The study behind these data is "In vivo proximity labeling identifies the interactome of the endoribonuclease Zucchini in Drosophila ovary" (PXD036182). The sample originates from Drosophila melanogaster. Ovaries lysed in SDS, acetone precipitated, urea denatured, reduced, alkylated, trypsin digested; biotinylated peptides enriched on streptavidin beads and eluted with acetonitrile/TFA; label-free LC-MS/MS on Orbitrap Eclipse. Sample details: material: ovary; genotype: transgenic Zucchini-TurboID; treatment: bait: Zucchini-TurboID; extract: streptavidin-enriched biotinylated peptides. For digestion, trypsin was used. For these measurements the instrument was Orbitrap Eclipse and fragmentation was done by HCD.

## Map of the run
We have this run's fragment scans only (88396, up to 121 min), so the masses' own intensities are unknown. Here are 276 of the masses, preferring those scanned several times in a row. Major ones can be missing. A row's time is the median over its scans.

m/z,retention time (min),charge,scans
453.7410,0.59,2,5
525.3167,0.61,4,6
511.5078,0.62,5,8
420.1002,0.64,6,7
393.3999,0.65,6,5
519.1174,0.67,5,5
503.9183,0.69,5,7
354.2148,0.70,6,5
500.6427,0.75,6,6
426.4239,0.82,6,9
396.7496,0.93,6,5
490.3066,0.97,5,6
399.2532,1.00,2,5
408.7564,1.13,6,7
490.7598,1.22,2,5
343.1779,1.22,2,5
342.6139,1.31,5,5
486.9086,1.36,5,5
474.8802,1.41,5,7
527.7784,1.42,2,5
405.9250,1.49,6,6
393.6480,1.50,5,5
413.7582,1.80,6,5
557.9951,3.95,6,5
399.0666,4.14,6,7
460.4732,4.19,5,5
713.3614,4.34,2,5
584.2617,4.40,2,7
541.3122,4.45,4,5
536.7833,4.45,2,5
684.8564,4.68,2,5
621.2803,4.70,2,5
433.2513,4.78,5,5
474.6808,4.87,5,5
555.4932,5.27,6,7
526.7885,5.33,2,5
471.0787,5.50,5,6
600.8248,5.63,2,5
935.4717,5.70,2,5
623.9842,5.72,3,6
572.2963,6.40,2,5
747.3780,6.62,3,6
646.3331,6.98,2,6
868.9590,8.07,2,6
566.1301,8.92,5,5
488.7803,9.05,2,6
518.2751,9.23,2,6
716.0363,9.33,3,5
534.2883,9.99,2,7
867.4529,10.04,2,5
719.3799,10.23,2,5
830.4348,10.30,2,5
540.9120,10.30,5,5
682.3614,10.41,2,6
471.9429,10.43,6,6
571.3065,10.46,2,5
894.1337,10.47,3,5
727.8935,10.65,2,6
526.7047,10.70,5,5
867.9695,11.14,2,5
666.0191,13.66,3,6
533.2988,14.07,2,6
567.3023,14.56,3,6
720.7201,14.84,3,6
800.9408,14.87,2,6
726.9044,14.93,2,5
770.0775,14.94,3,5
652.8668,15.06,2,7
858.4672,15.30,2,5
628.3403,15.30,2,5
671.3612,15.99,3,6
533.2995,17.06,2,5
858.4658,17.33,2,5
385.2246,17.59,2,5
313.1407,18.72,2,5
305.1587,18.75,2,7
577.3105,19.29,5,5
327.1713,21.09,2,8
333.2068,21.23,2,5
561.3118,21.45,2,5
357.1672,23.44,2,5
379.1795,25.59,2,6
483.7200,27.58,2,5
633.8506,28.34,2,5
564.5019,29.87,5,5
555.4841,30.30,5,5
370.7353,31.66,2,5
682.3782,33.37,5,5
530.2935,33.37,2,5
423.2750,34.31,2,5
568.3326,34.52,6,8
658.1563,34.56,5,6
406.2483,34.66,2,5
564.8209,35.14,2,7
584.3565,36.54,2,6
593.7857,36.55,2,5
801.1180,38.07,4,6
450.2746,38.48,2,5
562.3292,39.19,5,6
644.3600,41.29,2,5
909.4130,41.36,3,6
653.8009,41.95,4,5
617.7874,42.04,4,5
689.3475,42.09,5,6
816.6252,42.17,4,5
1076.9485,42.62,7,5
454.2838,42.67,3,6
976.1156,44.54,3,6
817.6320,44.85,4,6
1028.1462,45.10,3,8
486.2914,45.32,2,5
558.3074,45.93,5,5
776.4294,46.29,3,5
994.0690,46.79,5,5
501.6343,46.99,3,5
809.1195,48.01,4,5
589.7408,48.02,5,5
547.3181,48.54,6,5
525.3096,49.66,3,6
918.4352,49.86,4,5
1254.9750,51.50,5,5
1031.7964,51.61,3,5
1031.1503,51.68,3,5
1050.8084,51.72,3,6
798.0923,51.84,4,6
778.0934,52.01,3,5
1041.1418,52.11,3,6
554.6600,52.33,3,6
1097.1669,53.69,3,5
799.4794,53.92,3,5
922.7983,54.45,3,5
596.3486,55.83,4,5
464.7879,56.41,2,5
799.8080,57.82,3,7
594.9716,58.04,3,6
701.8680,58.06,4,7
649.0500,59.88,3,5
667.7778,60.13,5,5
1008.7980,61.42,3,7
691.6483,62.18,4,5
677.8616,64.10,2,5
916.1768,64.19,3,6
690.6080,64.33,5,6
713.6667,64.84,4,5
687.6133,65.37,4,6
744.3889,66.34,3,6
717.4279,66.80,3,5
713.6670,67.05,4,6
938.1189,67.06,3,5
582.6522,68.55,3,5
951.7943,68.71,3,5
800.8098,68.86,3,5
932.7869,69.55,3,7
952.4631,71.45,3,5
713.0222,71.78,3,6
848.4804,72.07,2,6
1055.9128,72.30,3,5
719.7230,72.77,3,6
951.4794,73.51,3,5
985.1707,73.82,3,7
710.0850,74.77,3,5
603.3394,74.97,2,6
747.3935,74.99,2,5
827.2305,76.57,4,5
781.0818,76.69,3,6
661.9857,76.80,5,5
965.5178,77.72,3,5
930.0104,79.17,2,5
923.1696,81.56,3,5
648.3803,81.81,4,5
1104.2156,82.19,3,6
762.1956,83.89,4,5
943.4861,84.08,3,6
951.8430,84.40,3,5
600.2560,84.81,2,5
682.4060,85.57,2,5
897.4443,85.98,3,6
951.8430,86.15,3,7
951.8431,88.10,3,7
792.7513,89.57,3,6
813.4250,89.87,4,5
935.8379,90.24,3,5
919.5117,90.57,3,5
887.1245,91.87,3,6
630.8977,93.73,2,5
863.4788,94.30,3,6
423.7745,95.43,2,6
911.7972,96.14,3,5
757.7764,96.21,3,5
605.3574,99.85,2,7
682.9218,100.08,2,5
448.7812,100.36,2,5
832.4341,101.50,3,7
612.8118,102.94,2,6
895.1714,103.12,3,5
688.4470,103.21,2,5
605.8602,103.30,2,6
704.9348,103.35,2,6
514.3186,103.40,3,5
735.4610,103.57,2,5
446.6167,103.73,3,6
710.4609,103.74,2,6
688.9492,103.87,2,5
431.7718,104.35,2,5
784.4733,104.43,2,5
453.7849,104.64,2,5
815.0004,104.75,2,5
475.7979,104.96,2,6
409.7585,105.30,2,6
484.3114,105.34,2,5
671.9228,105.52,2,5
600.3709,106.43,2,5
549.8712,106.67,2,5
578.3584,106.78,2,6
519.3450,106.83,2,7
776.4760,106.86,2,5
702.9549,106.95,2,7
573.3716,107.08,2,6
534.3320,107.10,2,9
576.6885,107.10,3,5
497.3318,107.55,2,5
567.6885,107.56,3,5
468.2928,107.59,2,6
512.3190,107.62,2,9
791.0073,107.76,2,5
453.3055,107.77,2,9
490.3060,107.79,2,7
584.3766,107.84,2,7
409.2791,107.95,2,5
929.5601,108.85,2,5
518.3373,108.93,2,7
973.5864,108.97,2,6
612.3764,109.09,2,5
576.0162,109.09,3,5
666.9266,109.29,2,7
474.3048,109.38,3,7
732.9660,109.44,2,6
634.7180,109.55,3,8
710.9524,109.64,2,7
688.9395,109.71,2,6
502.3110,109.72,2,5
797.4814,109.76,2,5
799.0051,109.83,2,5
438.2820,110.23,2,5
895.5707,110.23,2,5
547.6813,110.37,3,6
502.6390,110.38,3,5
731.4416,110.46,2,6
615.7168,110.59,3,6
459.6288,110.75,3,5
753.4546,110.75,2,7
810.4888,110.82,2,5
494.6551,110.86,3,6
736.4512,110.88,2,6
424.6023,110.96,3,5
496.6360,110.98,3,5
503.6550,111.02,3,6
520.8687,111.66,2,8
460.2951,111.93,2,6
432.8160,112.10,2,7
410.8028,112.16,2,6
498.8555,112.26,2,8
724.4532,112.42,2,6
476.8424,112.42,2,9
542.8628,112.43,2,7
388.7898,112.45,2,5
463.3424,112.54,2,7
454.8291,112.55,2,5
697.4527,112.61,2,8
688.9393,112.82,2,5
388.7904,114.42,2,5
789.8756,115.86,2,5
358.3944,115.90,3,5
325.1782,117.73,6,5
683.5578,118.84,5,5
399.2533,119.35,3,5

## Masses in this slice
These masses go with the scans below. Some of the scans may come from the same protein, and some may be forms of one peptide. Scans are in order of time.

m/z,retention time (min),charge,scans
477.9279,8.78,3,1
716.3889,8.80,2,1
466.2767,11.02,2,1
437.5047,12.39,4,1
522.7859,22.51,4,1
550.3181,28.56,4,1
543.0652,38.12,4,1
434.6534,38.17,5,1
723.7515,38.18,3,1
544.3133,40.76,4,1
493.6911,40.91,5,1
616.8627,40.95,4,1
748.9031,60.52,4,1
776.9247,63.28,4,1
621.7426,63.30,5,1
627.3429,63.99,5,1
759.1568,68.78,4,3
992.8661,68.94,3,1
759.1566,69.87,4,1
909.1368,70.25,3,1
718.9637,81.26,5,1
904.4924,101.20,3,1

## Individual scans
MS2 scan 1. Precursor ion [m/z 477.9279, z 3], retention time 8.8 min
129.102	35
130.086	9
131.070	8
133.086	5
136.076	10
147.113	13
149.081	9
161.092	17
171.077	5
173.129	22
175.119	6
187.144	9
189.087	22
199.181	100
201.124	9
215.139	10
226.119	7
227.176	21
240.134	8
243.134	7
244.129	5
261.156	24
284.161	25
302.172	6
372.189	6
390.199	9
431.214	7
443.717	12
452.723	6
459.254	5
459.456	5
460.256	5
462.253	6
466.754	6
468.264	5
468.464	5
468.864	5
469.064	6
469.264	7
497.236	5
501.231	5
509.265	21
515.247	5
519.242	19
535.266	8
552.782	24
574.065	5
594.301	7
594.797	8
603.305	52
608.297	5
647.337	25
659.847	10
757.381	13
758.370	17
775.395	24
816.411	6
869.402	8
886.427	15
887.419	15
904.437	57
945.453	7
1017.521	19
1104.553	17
Peptide call: IITSIEQKEENK (very high)
Source protein: 14-3-3 protein epsilon (14-3-3epsilon, P92177)
Fragment assignments: 199.181 [a2], 904.437 [y7], 603.305 [y10^2], 129.102 [y1-H2O], 647.337 [y5], 284.161 [ITS-H2O internal], 552.782 [y9^2], 261.156 [y2], 775.395 [y6], 189.087 [TS internal], 173.129 [SI-CO internal], 227.176 [b2], 509.265 [y8^2], 1017.521 [y8], 519.242 [y4], 161.092 [TS-CO internal], 1104.553 [y9], 758.370 [y6-NH3], 886.427 [y7-H2O], 887.419 [y7-NH3], 147.113 [y1], 757.381 [y6-H2O], 443.717 [y7-H2O^2], 659.847 [y11^2], 215.139 [IT internal], 187.144 [IT-CO internal], 390.199 [y3], 201.124 [SI internal], 130.086 [y1-NH3], 594.797 [y10-NH3^2], 431.214 [TSIE internal], 594.301 [y10-H2O^2], 243.134 [IE internal], 372.189 [y3-H2O], 302.172 [ITS internal], 452.723 [y7^2], 515.247 [EQKE internal], 501.231 [y4-H2O], 244.129 [y2-NH3], 171.077 [TS-H2O internal]

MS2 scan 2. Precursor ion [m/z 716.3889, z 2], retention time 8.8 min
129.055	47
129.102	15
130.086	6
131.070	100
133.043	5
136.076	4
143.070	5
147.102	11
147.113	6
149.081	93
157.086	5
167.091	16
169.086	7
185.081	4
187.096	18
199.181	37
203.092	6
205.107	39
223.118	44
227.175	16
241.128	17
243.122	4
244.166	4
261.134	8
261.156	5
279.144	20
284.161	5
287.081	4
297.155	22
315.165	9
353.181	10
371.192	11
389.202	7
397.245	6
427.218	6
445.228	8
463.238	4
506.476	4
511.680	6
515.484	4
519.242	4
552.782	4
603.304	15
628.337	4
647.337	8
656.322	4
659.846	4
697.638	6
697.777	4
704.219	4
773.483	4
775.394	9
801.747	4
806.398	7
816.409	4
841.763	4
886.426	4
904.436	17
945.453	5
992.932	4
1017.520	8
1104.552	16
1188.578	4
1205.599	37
The same neutral mass as scan 1, at another charge and at about the same time. Recurring here: that scan's y5, y6, y7, y8, y9, y9^2, y10^2 and y11^2.
Peptide call: IITSIEQKEENK (very high)
Source protein: 14-3-3 protein epsilon (14-3-3epsilon, P92177)
Fragment assignments: 1205.599 [y10], 199.181 [a2], 904.436 [y7], 227.175 [b2], 1104.552 [y9], 603.304 [y10^2], 129.102 [y1-H2O], 371.192 [IEQ internal], 353.181 [IEQ-H2O internal], 775.394 [y6], 647.337 [y5], 1017.520 [y8], 147.113 [y1], 397.245 [b4-H2O], 130.086 [y1-NH3], 261.156 [y2], 519.242 [y4], 552.782 [y9^2], 659.846 [y11^2], 1188.578 [y10-NH3], 886.426 [y7-H2O]

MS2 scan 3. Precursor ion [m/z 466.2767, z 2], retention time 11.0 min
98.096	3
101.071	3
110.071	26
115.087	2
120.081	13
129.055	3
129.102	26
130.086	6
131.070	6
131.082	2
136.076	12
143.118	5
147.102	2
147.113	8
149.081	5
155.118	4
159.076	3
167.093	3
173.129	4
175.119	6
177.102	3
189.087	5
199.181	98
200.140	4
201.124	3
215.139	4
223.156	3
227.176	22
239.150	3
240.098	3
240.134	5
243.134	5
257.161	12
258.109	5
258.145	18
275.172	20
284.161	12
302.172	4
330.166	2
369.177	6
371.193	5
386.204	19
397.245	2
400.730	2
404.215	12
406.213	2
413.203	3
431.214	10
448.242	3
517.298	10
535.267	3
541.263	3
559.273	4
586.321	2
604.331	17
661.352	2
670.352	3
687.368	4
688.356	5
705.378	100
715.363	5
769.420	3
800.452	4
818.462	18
Against scan 1, the neutral mass is about 500.22 Da lighter. Shared peaks include that scan's b2 and y1. Shifted by that mass: scan 1's y6 to 275.172 (y2 here), y7 to 404.215 (y3 here), y8 to 517.298 (y4 here), y9 to 604.331 (y5 here).
Peptide call: IITSIEQK (very high)
Source protein: 14-3-3 protein epsilon (14-3-3epsilon, P92177)
Fragment assignments: 705.378 [y6], 199.181 [a2], 129.102 [y1-H2O], 227.176 [b2], 275.172 [y2], 386.204 [y3-H2O], 258.145 [y2-NH3], 818.462 [y7], 604.331 [y5], 257.161 [y2-H2O], 284.161 [ITS-H2O internal], 404.215 [y3], 517.298 [y4], 431.214 [TSIE internal], 147.113 [y1], 130.086 [y1-NH3], 688.356 [y6-NH3], 243.134 [IE internal], 189.087 [TS internal], 258.109 [EQ internal], 371.193 [IEQ internal], 302.172 [ITS internal], 687.368 [y6-H2O], 800.452 [y7-H2O], 215.139 [IT internal], 173.129 [SI-CO internal], 201.124 [SI internal], 240.098 [EQ-H2O internal], 101.071 [imm Q], 400.730 [y7-H2O^2], 586.321 [y5-H2O], 330.166 [SIE internal], 397.245 [b4-H2O]

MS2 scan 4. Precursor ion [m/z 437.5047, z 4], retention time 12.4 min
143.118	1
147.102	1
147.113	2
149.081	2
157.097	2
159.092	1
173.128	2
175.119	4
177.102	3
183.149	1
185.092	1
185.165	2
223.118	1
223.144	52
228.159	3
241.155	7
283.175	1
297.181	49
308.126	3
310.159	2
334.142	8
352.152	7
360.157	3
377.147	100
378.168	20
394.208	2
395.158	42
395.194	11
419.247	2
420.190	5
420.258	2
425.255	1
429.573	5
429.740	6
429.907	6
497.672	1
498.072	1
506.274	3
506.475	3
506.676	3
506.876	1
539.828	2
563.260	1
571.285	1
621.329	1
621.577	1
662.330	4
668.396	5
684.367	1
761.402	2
Peptide call: SPAGVGSITKIYGGRKR (high)
Source protein: Small ribosomal subunit protein eS19A (RpS19a, P39018)
Fragment assignments: 668.396 [y12^2], 175.119 [y1], 539.828 [y9^2], 394.208 [b5-H2O], 157.097 [a2], 425.255 [y7^2], 185.092 [b2]

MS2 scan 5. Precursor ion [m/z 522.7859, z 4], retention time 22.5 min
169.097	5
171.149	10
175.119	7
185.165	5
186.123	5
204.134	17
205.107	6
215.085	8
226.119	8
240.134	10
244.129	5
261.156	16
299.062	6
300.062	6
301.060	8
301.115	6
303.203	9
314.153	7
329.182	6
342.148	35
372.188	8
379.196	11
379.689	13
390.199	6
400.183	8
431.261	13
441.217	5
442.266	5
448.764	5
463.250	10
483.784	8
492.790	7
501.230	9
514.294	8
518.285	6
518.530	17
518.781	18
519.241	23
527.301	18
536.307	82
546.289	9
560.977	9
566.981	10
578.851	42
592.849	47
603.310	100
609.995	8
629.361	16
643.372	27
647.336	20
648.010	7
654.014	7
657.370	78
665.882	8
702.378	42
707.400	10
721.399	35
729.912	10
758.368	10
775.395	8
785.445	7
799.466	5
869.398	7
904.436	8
Relative to scan 2, the neutral mass is about 656.35 Da heavier. Recurring here: that scan's y2, y4, y5, y6, y7 and y10^2.
Peptide call: RASWRIITSIEQKEENK (very high)
Source protein: 14-3-3 protein epsilon (14-3-3epsilon, P92177)
Fragment assignments: 603.310 [y10^2], 536.307 [b9^2], 592.849 [b10^2], 721.399 [b12^2], 519.241 [y4], 647.336 [y5], 527.301 [b9-H2O^2], 518.781 [prec-NH3^4 M+1], 518.530 [prec-NH3^4], 261.156 [y2], 379.689 [y6-NH3^2], 379.196 [y6-H2O^2], 758.368 [y6-NH3], 566.981 [b14^3], 501.230 [y4-H2O], 372.188 [y3-H2O], 483.784 [b8-H2O^2], 775.395 [y6], 609.995 [b15^3], 904.436 [y7], 648.010 [b16^3], 785.445 [b13^2], 492.790 [b8^2], 518.285 [prec-H2O^4], 329.182 [b5^2], 390.199 [y3], 442.266 [b7^2], 244.129 [y2-NH3]

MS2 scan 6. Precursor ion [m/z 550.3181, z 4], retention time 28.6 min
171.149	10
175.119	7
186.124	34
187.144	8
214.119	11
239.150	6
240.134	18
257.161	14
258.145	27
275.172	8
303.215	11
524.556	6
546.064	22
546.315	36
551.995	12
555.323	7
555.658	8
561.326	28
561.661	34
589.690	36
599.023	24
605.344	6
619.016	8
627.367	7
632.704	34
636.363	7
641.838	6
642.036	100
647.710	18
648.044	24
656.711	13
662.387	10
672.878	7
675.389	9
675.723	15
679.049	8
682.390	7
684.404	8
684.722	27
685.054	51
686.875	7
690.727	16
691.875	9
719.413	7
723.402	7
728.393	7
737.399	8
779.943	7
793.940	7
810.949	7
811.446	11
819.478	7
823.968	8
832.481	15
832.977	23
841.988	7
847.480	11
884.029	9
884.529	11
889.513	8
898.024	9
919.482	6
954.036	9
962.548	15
Peptide call: unassigned

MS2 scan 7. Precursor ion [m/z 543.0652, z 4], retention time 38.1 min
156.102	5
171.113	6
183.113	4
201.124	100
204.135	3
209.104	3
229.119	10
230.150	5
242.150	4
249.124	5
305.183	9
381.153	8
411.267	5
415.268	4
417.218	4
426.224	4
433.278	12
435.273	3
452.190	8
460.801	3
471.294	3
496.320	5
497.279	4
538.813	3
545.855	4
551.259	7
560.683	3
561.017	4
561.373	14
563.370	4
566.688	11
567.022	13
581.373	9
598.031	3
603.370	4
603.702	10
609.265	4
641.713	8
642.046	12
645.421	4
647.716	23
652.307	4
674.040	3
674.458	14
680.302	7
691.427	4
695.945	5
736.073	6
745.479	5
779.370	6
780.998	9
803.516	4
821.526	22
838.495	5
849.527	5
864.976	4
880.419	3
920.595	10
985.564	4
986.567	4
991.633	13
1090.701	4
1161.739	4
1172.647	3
Peptide call: DIDQHAVTKAVAVFLKKTGK (very high)
Source protein: Small ribosomal subunit protein eS19A (RpS19a, P39018)
Fragment assignments: 201.124 [a2], 647.716 [y18^3], 821.526 [y7], 561.373 [y5], 674.458 [y6], 567.022 [y16^3 M+1], 991.633 [y9], 433.278 [y4], 566.688 [y16^3], 920.595 [y8], 229.119 [b2], 305.183 [y3], 581.373 [y11^2], 780.998 [y15^2], 452.190 [DQHA internal], 381.153 [DQH internal], 680.302 [b6], 779.370 [b7], 171.113 [AV internal], 496.320 [y9^2], 695.945 [y13^2], 849.527 [y16^2], 411.267 [y7^2], 230.150 [TK internal], 745.479 [y14^2], 652.307 [a6], 545.855 [y10^2], 415.268 [y4-H2O], 1090.701 [y10], 803.516 [y7-H2O], 242.150 [AVA internal], 645.421 [y12^2], 609.265 [b5], 1161.739 [y11], 880.419 [b8], 209.104 [HA internal], 204.135 [y2], 538.813 [prec-NH3^4], 460.801 [y8^2]

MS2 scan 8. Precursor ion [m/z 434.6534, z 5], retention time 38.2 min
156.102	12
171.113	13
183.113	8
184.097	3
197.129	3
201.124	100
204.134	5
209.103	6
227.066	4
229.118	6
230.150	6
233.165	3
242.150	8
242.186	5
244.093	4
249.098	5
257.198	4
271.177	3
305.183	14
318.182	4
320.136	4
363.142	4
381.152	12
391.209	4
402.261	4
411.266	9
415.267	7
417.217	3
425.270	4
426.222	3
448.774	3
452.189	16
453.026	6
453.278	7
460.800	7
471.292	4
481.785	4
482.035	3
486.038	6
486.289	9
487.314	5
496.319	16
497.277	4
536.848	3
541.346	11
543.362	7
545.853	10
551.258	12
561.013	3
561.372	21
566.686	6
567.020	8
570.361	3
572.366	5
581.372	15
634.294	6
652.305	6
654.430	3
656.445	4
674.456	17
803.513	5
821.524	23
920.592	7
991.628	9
Same neutral mass as scan 7, at another charge and at about the same time. Recurring here: that scan's y7^2, y8, y8^2, y9, y9^2, y10^2, y11^2 and y16^3.
Peptide call: DIDQHAVTKAVAVFLKKTGK (very high)
Source protein: Small ribosomal subunit protein eS19A (RpS19a, P39018)
Fragment assignments: 201.124 [a2], 821.524 [y7], 561.372 [y5], 674.456 [y6], 452.189 [DQHA internal], 496.319 [y9^2], 581.372 [y11^2], 305.183 [y3], 171.113 [AV internal], 381.152 [DQH internal], 545.853 [y10^2], 991.628 [y9], 411.266 [y7^2], 567.020 [y16^3 M+1], 242.150 [AVA internal], 920.592 [y8], 543.362 [y5-H2O], 415.267 [y4-H2O], 460.800 [y8^2], 566.686 [y16^3], 230.150 [TK internal], 229.118 [b2], 209.103 [HA internal], 204.134 [y2], 572.366 [y11-H2O^2], 487.314 [y9-H2O^2], 242.186 [LK internal], 803.513 [y7-H2O], 318.182 [AVF internal], 244.093 [DQ internal], 257.198 [KK internal], 656.445 [y6-H2O], 402.261 [y7-H2O^2], 536.848 [y10-H2O^2]

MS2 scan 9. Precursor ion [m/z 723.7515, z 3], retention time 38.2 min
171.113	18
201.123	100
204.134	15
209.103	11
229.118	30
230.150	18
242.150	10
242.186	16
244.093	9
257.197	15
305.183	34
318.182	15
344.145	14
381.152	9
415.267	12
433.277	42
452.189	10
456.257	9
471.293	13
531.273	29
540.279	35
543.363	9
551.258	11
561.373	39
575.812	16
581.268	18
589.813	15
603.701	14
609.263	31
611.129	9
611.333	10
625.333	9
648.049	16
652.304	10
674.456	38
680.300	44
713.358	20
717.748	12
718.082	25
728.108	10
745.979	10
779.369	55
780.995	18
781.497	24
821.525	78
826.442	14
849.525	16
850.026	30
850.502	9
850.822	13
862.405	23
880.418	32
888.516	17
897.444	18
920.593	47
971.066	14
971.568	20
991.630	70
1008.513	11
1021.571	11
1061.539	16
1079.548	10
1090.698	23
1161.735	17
The same neutral mass as scan 7, in a different charge state and at about the same time. Shared peaks include that scan's y6, y7, y8, y9, y10, y11, y15^2 and y16^2.
Peptide call: DIDQHAVTKAVAVFLKKTGK (very high)
Source protein: Small ribosomal subunit protein eS19A (RpS19a, P39018)
Fragment assignments: 201.123 [a2], 821.525 [y7], 991.630 [y9], 779.369 [b7], 920.593 [y8], 680.300 [b6], 433.277 [y4], 561.373 [y5], 674.456 [y6], 540.279 [b10^2], 305.183 [y3], 880.418 [b8], 609.263 [b5], 229.118 [b2], 850.026 [y16^2 M+1], 531.273 [b10-H2O^2], 718.082 [prec-NH3^3], 781.497 [y15^2 M+1], 1090.698 [y10], 862.405 [b8-H2O], 971.568 [y18^2 M+1], 780.995 [y15^2], 230.150 [TK internal], 171.113 [AV internal], 581.268 [a5], 1161.735 [y11], 1061.539 [b10-H2O], 242.186 [LK internal], 849.525 [y16^2], 589.813 [b11^2], 318.182 [AVF internal], 257.197 [KK internal], 204.134 [y2], 344.145 [b3], 971.066 [y18^2], 717.748 [prec-H2O^3], 415.267 [y4-H2O], 1008.513 [b9], 209.103 [HA internal], 1079.548 [b10], 652.304 [a6], 242.150 [AVA internal], 452.189 [DQHA internal], 381.152 [DQH internal], 244.093 [DQ internal], 625.333 [b12^2], 543.363 [y5-H2O]

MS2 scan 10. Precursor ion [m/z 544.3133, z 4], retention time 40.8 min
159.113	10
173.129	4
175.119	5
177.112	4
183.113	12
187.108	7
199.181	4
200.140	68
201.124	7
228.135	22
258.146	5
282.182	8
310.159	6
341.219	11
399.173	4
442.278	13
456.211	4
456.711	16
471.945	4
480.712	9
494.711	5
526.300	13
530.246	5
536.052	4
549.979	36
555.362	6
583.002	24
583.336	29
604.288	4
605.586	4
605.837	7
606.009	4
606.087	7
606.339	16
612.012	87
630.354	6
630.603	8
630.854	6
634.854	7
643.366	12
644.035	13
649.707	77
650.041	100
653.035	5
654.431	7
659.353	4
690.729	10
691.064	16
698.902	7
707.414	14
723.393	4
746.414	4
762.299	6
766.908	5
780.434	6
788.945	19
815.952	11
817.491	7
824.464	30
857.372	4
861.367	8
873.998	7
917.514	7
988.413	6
Peptide call: NLLSVAYKNVIGARRASWR (high)
Source protein: 14-3-3 protein epsilon (14-3-3epsilon, P92177)
Fragment assignments: 650.041 [y17^3 M+1], 612.012 [y16^3], 649.707 [y17^3], 200.140 [a2], 549.979 [y14^3], 824.464 [y14^2], 583.336 [y15^3 M+1], 583.002 [y15^3], 228.135 [b2], 788.945 [y13^2], 707.414 [y12^2], 526.300 [y13^3], 183.113 [LS-H2O internal], 643.366 [y11^2], 815.952 [y14-NH3^2], 341.219 [b3], 159.113 [SV-CO internal], 873.998 [y15^2], 201.124 [LS internal], 187.108 [SV internal], 917.514 [y16^2], 634.854 [y11-NH3^2], 698.902 [y12-NH3^2], 780.434 [y13-NH3^2], 175.119 [y1], 258.146 [SVA internal], 471.945 [y12^3], 173.129 [LS-CO internal]
Apparently also in the isolation window: QWYEAHYVLPLGR, 3+, precursor 544.62. Ions: 442.278 [y4], 555.362 [y5], 654.431 [y6], 817.491 [y7]

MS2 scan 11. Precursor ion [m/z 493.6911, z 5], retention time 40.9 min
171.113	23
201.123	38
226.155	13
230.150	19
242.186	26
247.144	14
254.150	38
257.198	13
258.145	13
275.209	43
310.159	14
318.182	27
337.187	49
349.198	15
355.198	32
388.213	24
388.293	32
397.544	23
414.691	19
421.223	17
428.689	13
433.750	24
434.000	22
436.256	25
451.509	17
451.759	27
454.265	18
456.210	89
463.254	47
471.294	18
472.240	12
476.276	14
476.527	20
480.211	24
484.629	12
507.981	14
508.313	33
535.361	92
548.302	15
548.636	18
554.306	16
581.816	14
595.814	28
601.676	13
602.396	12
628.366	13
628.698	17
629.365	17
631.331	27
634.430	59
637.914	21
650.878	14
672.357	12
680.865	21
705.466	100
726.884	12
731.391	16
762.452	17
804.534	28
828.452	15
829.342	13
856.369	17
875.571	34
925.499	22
Peptide call: PGVTVKDIDQHAVTKAVAVFLKK (very high)
Source protein: Small ribosomal subunit protein eS19A (RpS19a, P39018)
Fragment assignments: 705.466 [y6], 535.361 [y4], 634.430 [y5], 337.187 [b4-H2O], 463.254 [b9^2], 275.209 [y2], 201.123 [VT internal], 254.150 [b3], 875.571 [y8], 388.293 [y3], 355.198 [b4], 595.814 [b11^2], 804.534 [y7], 318.182 [AVF internal], 631.331 [b12^2], 242.186 [LK internal], 436.256 [b5-H2O], 171.113 [AV internal], 397.544 [b11^3], 925.499 [b9], 680.865 [b13^2], 637.914 [y12^2], 230.150 [TK internal], 471.294 [y13^3], 454.265 [b5], 421.223 [b12^3], 628.698 [y17^3 M+1], 554.306 [b16^3], 731.391 [b14^2], 349.198 [b7^2], 247.144 [VF internal], 258.145 [GVT internal], 257.198 [y2-H2O], 628.366 [y17^3], 226.155 [a3], 672.357 [b13-NH3^2], 472.240 [KDID internal], 602.396 [y11^2]

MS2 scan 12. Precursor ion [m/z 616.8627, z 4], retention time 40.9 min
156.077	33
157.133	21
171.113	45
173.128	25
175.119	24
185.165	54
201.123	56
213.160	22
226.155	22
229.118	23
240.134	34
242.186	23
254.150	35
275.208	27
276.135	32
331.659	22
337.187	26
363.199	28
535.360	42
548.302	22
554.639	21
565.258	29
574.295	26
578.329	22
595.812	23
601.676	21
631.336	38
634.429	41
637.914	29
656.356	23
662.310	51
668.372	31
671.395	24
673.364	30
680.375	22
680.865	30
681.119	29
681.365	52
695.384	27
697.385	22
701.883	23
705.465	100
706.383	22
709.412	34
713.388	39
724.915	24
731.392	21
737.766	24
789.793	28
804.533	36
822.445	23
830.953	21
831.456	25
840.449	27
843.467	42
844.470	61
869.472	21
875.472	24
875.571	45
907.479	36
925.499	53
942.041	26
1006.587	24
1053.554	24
Same neutral mass as scan 11, at another charge and at about the same time. Shared peaks include scan 11's b14^2, y2, y4, y5, y6, y7, y8 and y12^2.
Peptide call: PGVTVKDIDQHAVTKAVAVFLKK (very high)
Source protein: Small ribosomal subunit protein eS19A (RpS19a, P39018)
Fragment assignments: 705.465 [y6], 925.499 [b9], 875.571 [y8], 535.360 [y4], 634.429 [y5], 631.336 [b12^2], 804.533 [y7], 254.150 [b3], 680.865 [b13^2], 637.914 [y12^2], 789.793 [y22^3], 275.208 [y2], 942.041 [y17^2], 337.187 [b4-H2O], 831.456 [b16^2 M+1], 1053.554 [b10], 737.766 [y20^3], 822.445 [b16-NH3^2], 595.812 [b11^2], 226.155 [a3], 697.385 [b7], 731.392 [b14^2], 830.953 [b16^2]

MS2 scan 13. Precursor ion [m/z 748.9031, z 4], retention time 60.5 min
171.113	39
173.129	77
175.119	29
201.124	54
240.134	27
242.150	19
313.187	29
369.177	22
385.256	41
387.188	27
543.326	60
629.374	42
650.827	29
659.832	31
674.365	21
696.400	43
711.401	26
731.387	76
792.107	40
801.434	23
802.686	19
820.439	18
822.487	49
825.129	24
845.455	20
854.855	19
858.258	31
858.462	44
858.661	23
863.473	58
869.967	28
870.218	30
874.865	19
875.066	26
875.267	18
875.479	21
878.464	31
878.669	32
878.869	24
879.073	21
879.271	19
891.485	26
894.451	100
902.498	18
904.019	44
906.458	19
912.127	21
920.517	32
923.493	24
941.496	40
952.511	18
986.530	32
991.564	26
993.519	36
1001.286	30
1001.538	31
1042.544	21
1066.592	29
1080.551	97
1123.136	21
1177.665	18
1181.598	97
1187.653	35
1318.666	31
Peptide call: VASM(ox)DVELTVEERNLLSVAYKNVIGAR (high)
Source protein: 14-3-3 protein epsilon (14-3-3epsilon, P92177)
Fragment assignments: 863.473 [y23^3], 629.374 [y6], 792.107 [y21^3], 941.496 [y25^3], 171.113 [b2], 1187.653 [y21^2], 175.119 [y1], 1066.592 [y19^2], 240.134 [b3-H2O], 991.564 [y9], 711.401 [y19^3], 825.129 [y22^3], 1123.136 [y20^2], 242.150 [IGA internal], 1177.665 [y11]

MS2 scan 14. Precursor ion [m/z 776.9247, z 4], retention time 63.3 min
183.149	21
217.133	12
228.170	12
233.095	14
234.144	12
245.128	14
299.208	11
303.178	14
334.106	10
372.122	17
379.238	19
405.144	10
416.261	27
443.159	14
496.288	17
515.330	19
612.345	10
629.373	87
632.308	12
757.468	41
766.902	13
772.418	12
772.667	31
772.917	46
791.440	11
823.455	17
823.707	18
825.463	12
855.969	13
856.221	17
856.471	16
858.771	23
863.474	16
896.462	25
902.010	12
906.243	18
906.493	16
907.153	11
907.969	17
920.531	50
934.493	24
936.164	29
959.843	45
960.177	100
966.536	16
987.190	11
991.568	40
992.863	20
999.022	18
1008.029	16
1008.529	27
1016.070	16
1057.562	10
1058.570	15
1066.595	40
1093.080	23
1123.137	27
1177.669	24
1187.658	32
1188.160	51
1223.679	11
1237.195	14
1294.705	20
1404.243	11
Against scan 13, this peptide measures about 112.09 Da heavier. Shared peaks include scan 13's y6, y9, y11, y19^2, y20^2, y21^2 and y23^3.
Peptide call: KVASMDVELTVEERNLLSVAYKNVIGAR (very high)
Source protein: 14-3-3 protein epsilon (14-3-3epsilon, P92177)
Fragment assignments: 960.177 [y26^3 M+1], 629.373 [y6], 1188.160 [y21^2 M+1], 920.531 [y8], 772.917 [prec-NH3^4 M+1], 959.843 [y26^3], 757.468 [y7], 1066.595 [y19^2], 991.568 [y9], 1187.658 [y21^2], 772.667 [prec-NH3^4], 936.164 [y25^3], 1008.529 [b18^2 M+1], 1123.137 [y20^2], 416.261 [y4], 1177.669 [y11], 1093.080 [b20^2], 992.863 [y27^3], 1294.705 [y23^2], 515.330 [y5], 379.238 [y7^2], 999.022 [b18-H2O^2], 496.288 [y9^2], 907.969 [b16^2], 863.474 [y23^3], 1008.029 [b18^2], 1016.070 [y18^2], 966.536 [y17^2], 303.178 [y3], 1237.195 [y22^2], 772.418 [prec-H2O^4], 228.170 [b2], 632.308 [b6], 902.010 [y16^2], 907.153 [y24^3], 299.208 [b3], 1057.562 [b19^2], 405.144 [ASMD internal], 334.106 [SMD internal], 612.345 [y6-NH3]

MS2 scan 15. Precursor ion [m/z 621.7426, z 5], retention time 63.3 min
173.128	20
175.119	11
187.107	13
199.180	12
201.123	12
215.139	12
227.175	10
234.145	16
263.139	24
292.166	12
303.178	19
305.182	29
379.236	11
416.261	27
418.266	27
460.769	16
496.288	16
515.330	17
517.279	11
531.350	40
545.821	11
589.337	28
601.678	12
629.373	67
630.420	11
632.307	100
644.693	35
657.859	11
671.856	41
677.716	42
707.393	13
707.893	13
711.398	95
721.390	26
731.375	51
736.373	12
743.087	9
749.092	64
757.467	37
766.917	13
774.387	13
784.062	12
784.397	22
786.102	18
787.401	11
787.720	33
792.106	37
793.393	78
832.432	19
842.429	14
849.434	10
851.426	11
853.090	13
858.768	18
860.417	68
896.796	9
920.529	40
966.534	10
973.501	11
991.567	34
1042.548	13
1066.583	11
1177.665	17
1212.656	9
The same neutral mass as scan 14, at another charge and at about the same time. Recurring here: that scan's y7, y7^2, y8, y9, y9^2, y11, y17^2 and y19^2.
Peptide call: KVASMDVELTVEERNLLSVAYKNVIGAR (very high)
Source protein: 14-3-3 protein epsilon (14-3-3epsilon, P92177)
Fragment assignments: 632.307 [b6], 711.398 [y19^3], 860.417 [b8], 629.373 [y6], 749.092 [y20^3], 731.375 [b7], 677.716 [y18^3], 920.529 [y8], 757.467 [y7], 792.106 [y21^3], 644.693 [y17^3], 991.567 [y9], 589.337 [y11^2], 416.261 [y4], 173.128 [TV-CO internal], 303.178 [y3], 515.330 [y5], 1177.665 [y11], 496.288 [y9^2], 460.769 [y8^2], 842.429 [b15-H2O^2], 187.107 [SV internal], 201.123 [TV internal], 199.180 [LL-CO internal], 215.139 [LT internal], 601.678 [y16^3], 292.166 [YK internal], 175.119 [y1], 851.426 [b15^2], 517.279 [b5], 379.236 [y7^2], 1066.583 [y19^2], 545.821 [y10^2], 973.501 [b9], 966.534 [y17^2], 227.175 [LL internal]

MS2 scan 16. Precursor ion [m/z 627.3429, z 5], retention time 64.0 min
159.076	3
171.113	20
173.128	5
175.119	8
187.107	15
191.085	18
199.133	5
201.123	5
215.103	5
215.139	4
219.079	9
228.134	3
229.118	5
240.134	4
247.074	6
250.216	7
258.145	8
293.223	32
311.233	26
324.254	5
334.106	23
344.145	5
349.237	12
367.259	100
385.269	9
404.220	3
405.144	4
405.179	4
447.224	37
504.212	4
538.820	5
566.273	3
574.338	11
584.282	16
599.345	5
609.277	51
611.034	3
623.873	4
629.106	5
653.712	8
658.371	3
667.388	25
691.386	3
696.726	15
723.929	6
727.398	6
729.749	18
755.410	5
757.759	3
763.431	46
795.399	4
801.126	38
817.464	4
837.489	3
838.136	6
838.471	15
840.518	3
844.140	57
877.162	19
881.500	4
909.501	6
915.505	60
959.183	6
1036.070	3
Peptide call: VASMDVELTVEERNLLSVAYKNVIGARR (very high)
Source protein: 14-3-3 protein epsilon (14-3-3epsilon, P92177)
Fragment assignments: 915.505 [y24^3], 844.140 [y22^3], 763.431 [y20^3], 801.126 [y21^3], 667.388 [y12^2], 334.106 [SMD internal], 171.113 [b2], 877.162 [y23^3], 729.749 [y19^3], 191.085 [SM-CO internal], 187.107 [SV internal], 696.726 [y18^3], 574.338 [y10^2], 219.079 [SM internal], 175.119 [y1], 653.712 [y17^3], 258.145 [b3], 723.929 [y13^2], 247.074 [MD internal], 959.183 [y25^3], 201.123 [TV internal], 215.103 [DV internal], 173.128 [TV-CO internal], 538.820 [y9^2], 229.118 [VE internal], 344.145 [DVE internal], 240.134 [b3-H2O], 215.139 [LT internal], 405.144 [ASMD internal], 623.873 [y11^2], 504.212 [b5], 228.134 [NL internal], 159.076 [AS internal], 837.489 [y15^2], 1036.070 [y18-NH3^2]

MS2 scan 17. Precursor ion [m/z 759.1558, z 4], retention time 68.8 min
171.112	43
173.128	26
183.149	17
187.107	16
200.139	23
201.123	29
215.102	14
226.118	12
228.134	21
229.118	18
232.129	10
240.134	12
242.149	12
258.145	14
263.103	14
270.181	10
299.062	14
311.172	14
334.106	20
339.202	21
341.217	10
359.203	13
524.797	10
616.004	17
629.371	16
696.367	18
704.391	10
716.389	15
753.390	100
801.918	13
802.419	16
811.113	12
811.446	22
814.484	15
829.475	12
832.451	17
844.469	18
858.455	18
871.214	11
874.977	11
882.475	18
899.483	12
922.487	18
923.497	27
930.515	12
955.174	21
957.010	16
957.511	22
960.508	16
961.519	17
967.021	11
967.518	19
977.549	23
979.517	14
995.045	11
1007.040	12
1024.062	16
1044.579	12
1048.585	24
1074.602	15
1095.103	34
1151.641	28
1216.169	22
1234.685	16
Compared with scan 13, the neutral mass is about 41.01 Da heavier. The peaks in common include scan 13's b2 and y6. Shifted by that mass, divided by the ion's charge: that scan's y25^3 to 955.174.
Peptide call: VASMDVELTVEERNLLSVAYK(cam)NVIGAR (high)
Source protein: 14-3-3 protein epsilon (14-3-3epsilon, P92177)
Fragment assignments: 171.112 [b2], 1095.103 [y19^2], 1151.641 [y20^2], 1048.585 [y9], 977.549 [y8], 811.446 [y21^3 M+1], 1216.169 [y21^2], 955.174 [y25^3], 334.106 [SMD internal], 882.475 [y23^3], 1234.685 [y11], 802.419 [b21^3], 629.371 [y6], 814.484 [y7], 258.145 [b3], 930.515 [y16^2], 811.113 [y21^3], 242.149 [IGA internal], 240.134 [b3-H2O], 1044.579 [y18^2], 995.045 [y17^2], 341.217 [NLL internal], 270.181 [VIG internal], 524.797 [y9^2]

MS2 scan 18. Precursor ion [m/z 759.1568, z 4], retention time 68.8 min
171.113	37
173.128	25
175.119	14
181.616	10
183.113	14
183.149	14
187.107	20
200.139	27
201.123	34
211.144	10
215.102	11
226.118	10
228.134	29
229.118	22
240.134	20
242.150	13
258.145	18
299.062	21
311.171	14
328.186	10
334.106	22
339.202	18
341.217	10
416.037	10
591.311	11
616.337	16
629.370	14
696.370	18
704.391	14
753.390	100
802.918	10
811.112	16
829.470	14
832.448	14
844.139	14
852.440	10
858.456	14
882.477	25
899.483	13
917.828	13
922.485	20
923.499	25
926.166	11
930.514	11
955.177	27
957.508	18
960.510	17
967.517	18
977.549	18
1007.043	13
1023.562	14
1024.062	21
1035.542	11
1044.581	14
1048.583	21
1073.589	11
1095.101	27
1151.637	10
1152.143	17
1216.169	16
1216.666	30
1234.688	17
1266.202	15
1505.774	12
The same precursor as scan 17 and at about the same time. Recurring here: that scan's y16^2, y18^2, y19^2, y20^2, y21^2, y21^3, y23^3 and y25^3.
Peptide call: VASMDVELTVEERNLLSVAYK(cam)NVIGAR (moderate)
Source protein: 14-3-3 protein epsilon (14-3-3epsilon, P92177), if the peptide is right
Fragment assignments: 171.113 [b2], 1216.666 [y11-H2O], 1095.101 [y19^2], 955.177 [y25^3], 882.477 [y23^3], 334.106 [SMD internal], 1048.583 [y9], 240.134 [b3-H2O], 977.549 [y8], 258.145 [b3], 1234.688 [y11], 1152.143 [y20^2 M+1], 1216.169 [y21^2], 811.112 [y21^3], 629.370 [y6], 175.119 [y1], 844.139 [y22^3], 1044.581 [y18^2], 242.150 [IGA internal], 930.514 [y16^2], 926.166 [y24^3], 1151.637 [y20^2], 341.217 [NLL internal]

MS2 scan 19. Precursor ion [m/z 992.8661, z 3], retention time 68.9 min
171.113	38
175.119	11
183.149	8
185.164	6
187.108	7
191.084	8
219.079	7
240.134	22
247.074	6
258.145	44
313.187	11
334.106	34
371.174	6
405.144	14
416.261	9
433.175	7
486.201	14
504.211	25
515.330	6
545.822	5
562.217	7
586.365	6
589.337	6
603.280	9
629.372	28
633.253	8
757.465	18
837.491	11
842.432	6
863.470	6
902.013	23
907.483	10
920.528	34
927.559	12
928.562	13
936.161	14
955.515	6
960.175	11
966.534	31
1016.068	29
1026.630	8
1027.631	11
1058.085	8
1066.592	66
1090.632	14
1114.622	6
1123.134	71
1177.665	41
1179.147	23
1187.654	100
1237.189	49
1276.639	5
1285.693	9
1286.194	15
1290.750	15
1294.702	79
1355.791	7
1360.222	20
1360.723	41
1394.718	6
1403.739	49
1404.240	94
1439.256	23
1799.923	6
Against scan 17, this peptide measures about 57.02 Da lighter. Shared peaks include scan 17's b2, b3 and y6. Moved by the same mass, divided by the ion's charge: that scan's y7 to 757.465, y8 to 920.528, y11 to 1177.665, y16^2 to 902.013, y17^2 to 966.534.
Peptide call: VASMDVELTVEERNLLSVAYKNVIGAR (very high)
Source protein: 14-3-3 protein epsilon (14-3-3epsilon, P92177)
Fragment assignments: 1187.654 [y21^2], 1404.240 [y25^2 M+1], 1294.702 [y23^2], 1123.134 [y20^2], 1066.592 [y19^2], 1237.189 [y22^2], 1403.739 [y25^2], 258.145 [b3], 1177.665 [y11], 1360.723 [y24^2 M+1], 171.113 [b2], 334.106 [SMD internal], 920.528 [y8], 966.534 [y17^2], 1016.068 [y18^2], 629.372 [y6], 504.211 [b5], 902.013 [y16^2], 1179.147 [y21-NH3^2], 1439.256 [y26^2], 240.134 [b3-H2O], 1360.222 [y24^2], 757.465 [y7], 1286.194 [y23-NH3^2], 1290.750 [y12], 405.144 [ASMD internal], 1090.632 [y10], 486.201 [b5-H2O], 936.161 [y25^3], 837.491 [y15^2], 175.119 [y1], 603.280 [b6], 416.261 [y4], 1285.693 [y23-H2O^2], 1058.085 [y19-NH3^2], 191.084 [SM-CO internal], 433.175 [SMDV internal], 187.108 [SV internal], 219.079 [SM internal], 589.337 [y11^2], 515.330 [y5], 247.074 [MD internal], 371.174 [b4-H2O], 1799.923 [b16], 1114.622 [y20-NH3^2], 545.822 [y10^2]

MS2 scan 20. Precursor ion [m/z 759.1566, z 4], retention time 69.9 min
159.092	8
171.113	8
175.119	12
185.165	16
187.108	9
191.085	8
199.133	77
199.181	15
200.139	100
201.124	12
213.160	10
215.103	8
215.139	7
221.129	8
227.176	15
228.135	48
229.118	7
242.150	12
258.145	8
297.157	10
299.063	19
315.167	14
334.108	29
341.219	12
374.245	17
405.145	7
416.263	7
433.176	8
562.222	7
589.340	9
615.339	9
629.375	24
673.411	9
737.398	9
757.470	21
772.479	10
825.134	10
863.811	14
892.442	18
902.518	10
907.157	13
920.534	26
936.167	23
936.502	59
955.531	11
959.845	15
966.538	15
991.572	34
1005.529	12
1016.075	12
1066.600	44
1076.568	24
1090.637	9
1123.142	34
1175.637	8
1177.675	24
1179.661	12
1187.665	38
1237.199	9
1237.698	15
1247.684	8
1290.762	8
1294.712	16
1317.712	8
Against scan 19, the neutral mass is about 57.02 Da heavier. Shared peaks include that scan's y17^2, y18^2, y19^2, y20^2, y21^2, y22^2, y23^2 and y25^3. Moved by the same mass: scan 19's b2 to 228.135, b3 to 315.167.
Peptide call: (cam)-VASMDVELTVEERNLLSVAYKNVIGAR (moderate)
Source protein: 14-3-3 protein epsilon (14-3-3epsilon, P92177), if the peptide is right
Fragment assignments: 200.139 [a2], 936.502 [y25^3 M+1], 228.135 [b2], 1066.600 [y19^2], 1187.665 [y21^2], 1123.142 [y20^2], 991.572 [y9], 334.108 [SMD internal], 920.534 [y8], 629.375 [y6], 1177.675 [y11], 936.167 [y25^3], 757.470 [y7], 185.165 [VI-CO internal], 1294.712 [y23^2], 966.538 [y17^2], 199.181 [LL-CO internal], 227.176 [LL internal], 1237.698 [y22^2 M+1], 959.845 [y26^3], 315.167 [b3], 907.157 [y24^3], 201.124 [TV internal], 341.219 [NLL internal], 1016.075 [y18^2], 242.150 [IGA internal], 175.119 [y1], 213.160 [VI internal], 825.134 [y22^3], 297.157 [b3-H2O], 187.108 [SV internal], 589.340 [y11^2], 1237.199 [y22^2], 1090.637 [y10], 171.113 [VA internal], 215.103 [DV internal], 433.176 [SMDV internal], 258.145 [SVA internal], 1290.762 [y12], 215.139 [LT internal], 229.118 [VE internal], 405.145 [ASMD internal], 416.263 [y4]

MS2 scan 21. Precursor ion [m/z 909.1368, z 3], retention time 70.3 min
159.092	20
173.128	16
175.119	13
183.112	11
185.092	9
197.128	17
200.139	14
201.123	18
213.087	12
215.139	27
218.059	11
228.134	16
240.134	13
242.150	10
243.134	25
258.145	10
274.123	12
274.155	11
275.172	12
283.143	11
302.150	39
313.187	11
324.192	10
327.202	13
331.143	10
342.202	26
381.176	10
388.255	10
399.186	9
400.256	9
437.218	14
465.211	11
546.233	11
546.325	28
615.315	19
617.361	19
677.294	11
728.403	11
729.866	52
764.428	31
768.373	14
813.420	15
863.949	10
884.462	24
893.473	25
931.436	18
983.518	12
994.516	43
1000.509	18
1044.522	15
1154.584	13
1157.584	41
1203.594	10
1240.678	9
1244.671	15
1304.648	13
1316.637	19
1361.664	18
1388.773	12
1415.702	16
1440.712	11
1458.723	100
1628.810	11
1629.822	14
Peptide call: EIVIC(cam)ITGNPGLPGFYTEFAGTLQK (very high)
Source protein: Lipid droplet-associated hydrolase (sturkopf, Q9W0H3)
Fragment assignments: 1458.723 [y13], 729.866 [y13^2], 994.516 [y9], 1157.584 [y10], 302.150 [PGF internal], 764.428 [y7], 546.325 [y5], 215.139 [a2], 342.202 [b3], 893.473 [y8], 243.134 [b2], 617.361 [y6], 615.315 [b5], 1361.664 [y12], 1000.509 [b9], 1154.584 [b11], 1304.648 [y11], 274.123 [IC(cam) internal], 275.172 [y2], 465.211 [PGFY internal], 1440.712 [y13-H2O], 728.403 [b6], 258.145 [y2-NH3], 242.150 [LQ internal], 324.192 [b3-H2O], 388.255 [y3]

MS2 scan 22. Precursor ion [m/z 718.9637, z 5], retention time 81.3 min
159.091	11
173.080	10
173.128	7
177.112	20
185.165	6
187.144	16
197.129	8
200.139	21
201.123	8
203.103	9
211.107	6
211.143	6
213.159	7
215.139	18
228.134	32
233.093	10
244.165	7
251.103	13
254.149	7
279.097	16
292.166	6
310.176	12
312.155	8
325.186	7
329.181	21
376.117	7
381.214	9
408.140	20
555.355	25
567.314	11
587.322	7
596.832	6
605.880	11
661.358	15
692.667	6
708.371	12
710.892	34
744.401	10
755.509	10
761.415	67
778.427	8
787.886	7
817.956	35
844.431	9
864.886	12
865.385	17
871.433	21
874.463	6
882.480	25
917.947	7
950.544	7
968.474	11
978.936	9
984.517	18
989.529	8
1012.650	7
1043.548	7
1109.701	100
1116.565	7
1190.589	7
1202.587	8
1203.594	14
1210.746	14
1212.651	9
Peptide call: YDEMVEAMKKVASMDVELTVEERNLLSVAYK (high)
Source protein: 14-3-3 protein epsilon (14-3-3epsilon, P92177)
Fragment assignments: 761.415 [y13^2], 817.956 [y14^2], 710.892 [y12^2], 882.480 [y15^2], 408.140 [b3], 865.385 [b15^2 M+1], 279.097 [b2], 661.358 [y11^2], 251.103 [a2], 864.886 [b15^2], 310.176 [y2], 567.314 [y5], 978.936 [b17^2], 381.214 [y3], 989.529 [y17^2], 376.117 [DEM internal], 292.166 [y2-H2O], 596.832 [y10^2]

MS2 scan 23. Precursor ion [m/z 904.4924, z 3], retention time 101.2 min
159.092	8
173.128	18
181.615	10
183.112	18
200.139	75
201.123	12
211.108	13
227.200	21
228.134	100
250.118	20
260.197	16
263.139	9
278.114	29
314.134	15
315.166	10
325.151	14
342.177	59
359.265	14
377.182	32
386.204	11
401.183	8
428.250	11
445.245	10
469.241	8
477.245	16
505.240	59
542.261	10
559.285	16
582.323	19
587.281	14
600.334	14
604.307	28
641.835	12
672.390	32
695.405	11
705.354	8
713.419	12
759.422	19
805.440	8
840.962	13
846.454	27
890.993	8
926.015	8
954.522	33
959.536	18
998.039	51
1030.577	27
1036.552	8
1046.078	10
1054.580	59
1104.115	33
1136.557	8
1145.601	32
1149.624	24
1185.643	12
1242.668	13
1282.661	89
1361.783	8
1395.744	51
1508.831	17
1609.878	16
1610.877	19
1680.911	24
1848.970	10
Peptide call: NLNYVISGAVATLIHDAISSPTDVIK (very high)
Source protein: Mitoferrin (mfrn, Q9VAY3)
Fragment assignments: 228.134 [b2], 1282.661 [y12], 200.139 [a2], 1054.580 [y21^2], 342.177 [b3], 505.240 [b4], 998.039 [y20^2], 1395.744 [y13], 1104.115 [y22^2], 954.522 [y19^2], 377.182 [NYV internal], 1145.601 [y11], 672.390 [y6], 278.114 [NY internal], 604.307 [b5], 846.454 [y8], 1030.577 [y10], 1680.911 [y16], 250.118 [NY-CO internal], 759.422 [y7], 1610.877 [y15 M+1], 183.112 [IS-H2O internal], 173.128 [IS-CO internal], 959.536 [y9], 1508.831 [y14], 260.197 [y2], 477.245 [a4], 1609.878 [y15], 314.134 [PTD internal], 359.265 [y3], 587.281 [b5-NH3], 325.151 [b3-NH3], 1242.668 [y24^2], 840.962 [y16^2], 211.108 [b2-NH3], 201.123 [IS internal], 641.835 [y12^2], 1185.643 [y23^2], 1848.970 [b18-NH3], 315.166 [SGAV internal], 263.139 [YV internal], 805.440 [y15^2], 926.015 [y18^2]

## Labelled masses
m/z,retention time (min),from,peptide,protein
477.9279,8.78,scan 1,IITSIEQKEENK,14-3-3epsilon
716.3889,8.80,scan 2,IITSIEQKEENK,14-3-3epsilon
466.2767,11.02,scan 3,IITSIEQK,14-3-3epsilon
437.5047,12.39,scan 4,SPAGVGSITKIYGGRKR,RpS19a
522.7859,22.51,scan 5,RASWRIITSIEQKEENK,14-3-3epsilon
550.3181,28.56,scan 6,no label,-
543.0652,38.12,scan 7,DIDQHAVTKAVAVFLKKTGK,RpS19a
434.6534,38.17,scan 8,DIDQHAVTKAVAVFLKKTGK,RpS19a
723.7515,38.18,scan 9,DIDQHAVTKAVAVFLKKTGK,RpS19a
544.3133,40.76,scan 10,NLLSVAYKNVIGARRASWR,14-3-3epsilon
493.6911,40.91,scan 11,PGVTVKDIDQHAVTKAVAVFLKK,RpS19a
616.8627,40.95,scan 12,PGVTVKDIDQHAVTKAVAVFLKK,RpS19a
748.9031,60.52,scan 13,VASM(ox)DVELTVEERNLLSVAYKNVIGAR,14-3-3epsilon
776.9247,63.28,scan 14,KVASMDVELTVEERNLLSVAYKNVIGAR,14-3-3epsilon
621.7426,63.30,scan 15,KVASMDVELTVEERNLLSVAYKNVIGAR,14-3-3epsilon
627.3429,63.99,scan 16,VASMDVELTVEERNLLSVAYKNVIGARR,14-3-3epsilon
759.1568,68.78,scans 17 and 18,VASMDVELTVEERNLLSVAYK(cam)NVIGAR,14-3-3epsilon
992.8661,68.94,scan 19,VASMDVELTVEERNLLSVAYKNVIGAR,14-3-3epsilon
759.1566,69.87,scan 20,(cam)-VASMDVELTVEERNLLSVAYKNVIGAR (uncertain),"14-3-3epsilon, if the peptide is right"
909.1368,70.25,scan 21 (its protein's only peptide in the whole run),EIVIC(cam)ITGNPGLPGFYTEFAGTLQK,sturkopf (rests on one peptide)
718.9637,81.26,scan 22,YDEMVEAMKKVASMDVELTVEERNLLSVAYK,14-3-3epsilon
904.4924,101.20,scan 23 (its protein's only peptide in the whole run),NLNYVISGAVATLIHDAISSPTDVIK,mfrn (rests on one peptide)

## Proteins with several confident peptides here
- Scans 1, 2, 3, 5, 10, 13, 14, 15, 16, 17, 19 and 22: 8 peptides of 14-3-3 protein epsilon (14-3-3epsilon, P92177). These scans cover residues 20-73 of its 262 residues. Scans 18 and 20 may belong here too.
- Scans 4, 7, 8, 9, 11 and 12: 3 peptides of Small ribosomal subunit protein eS19A (RpS19a, P39018). These scans cover residues 2-27 and 68-84 of its 156 residues.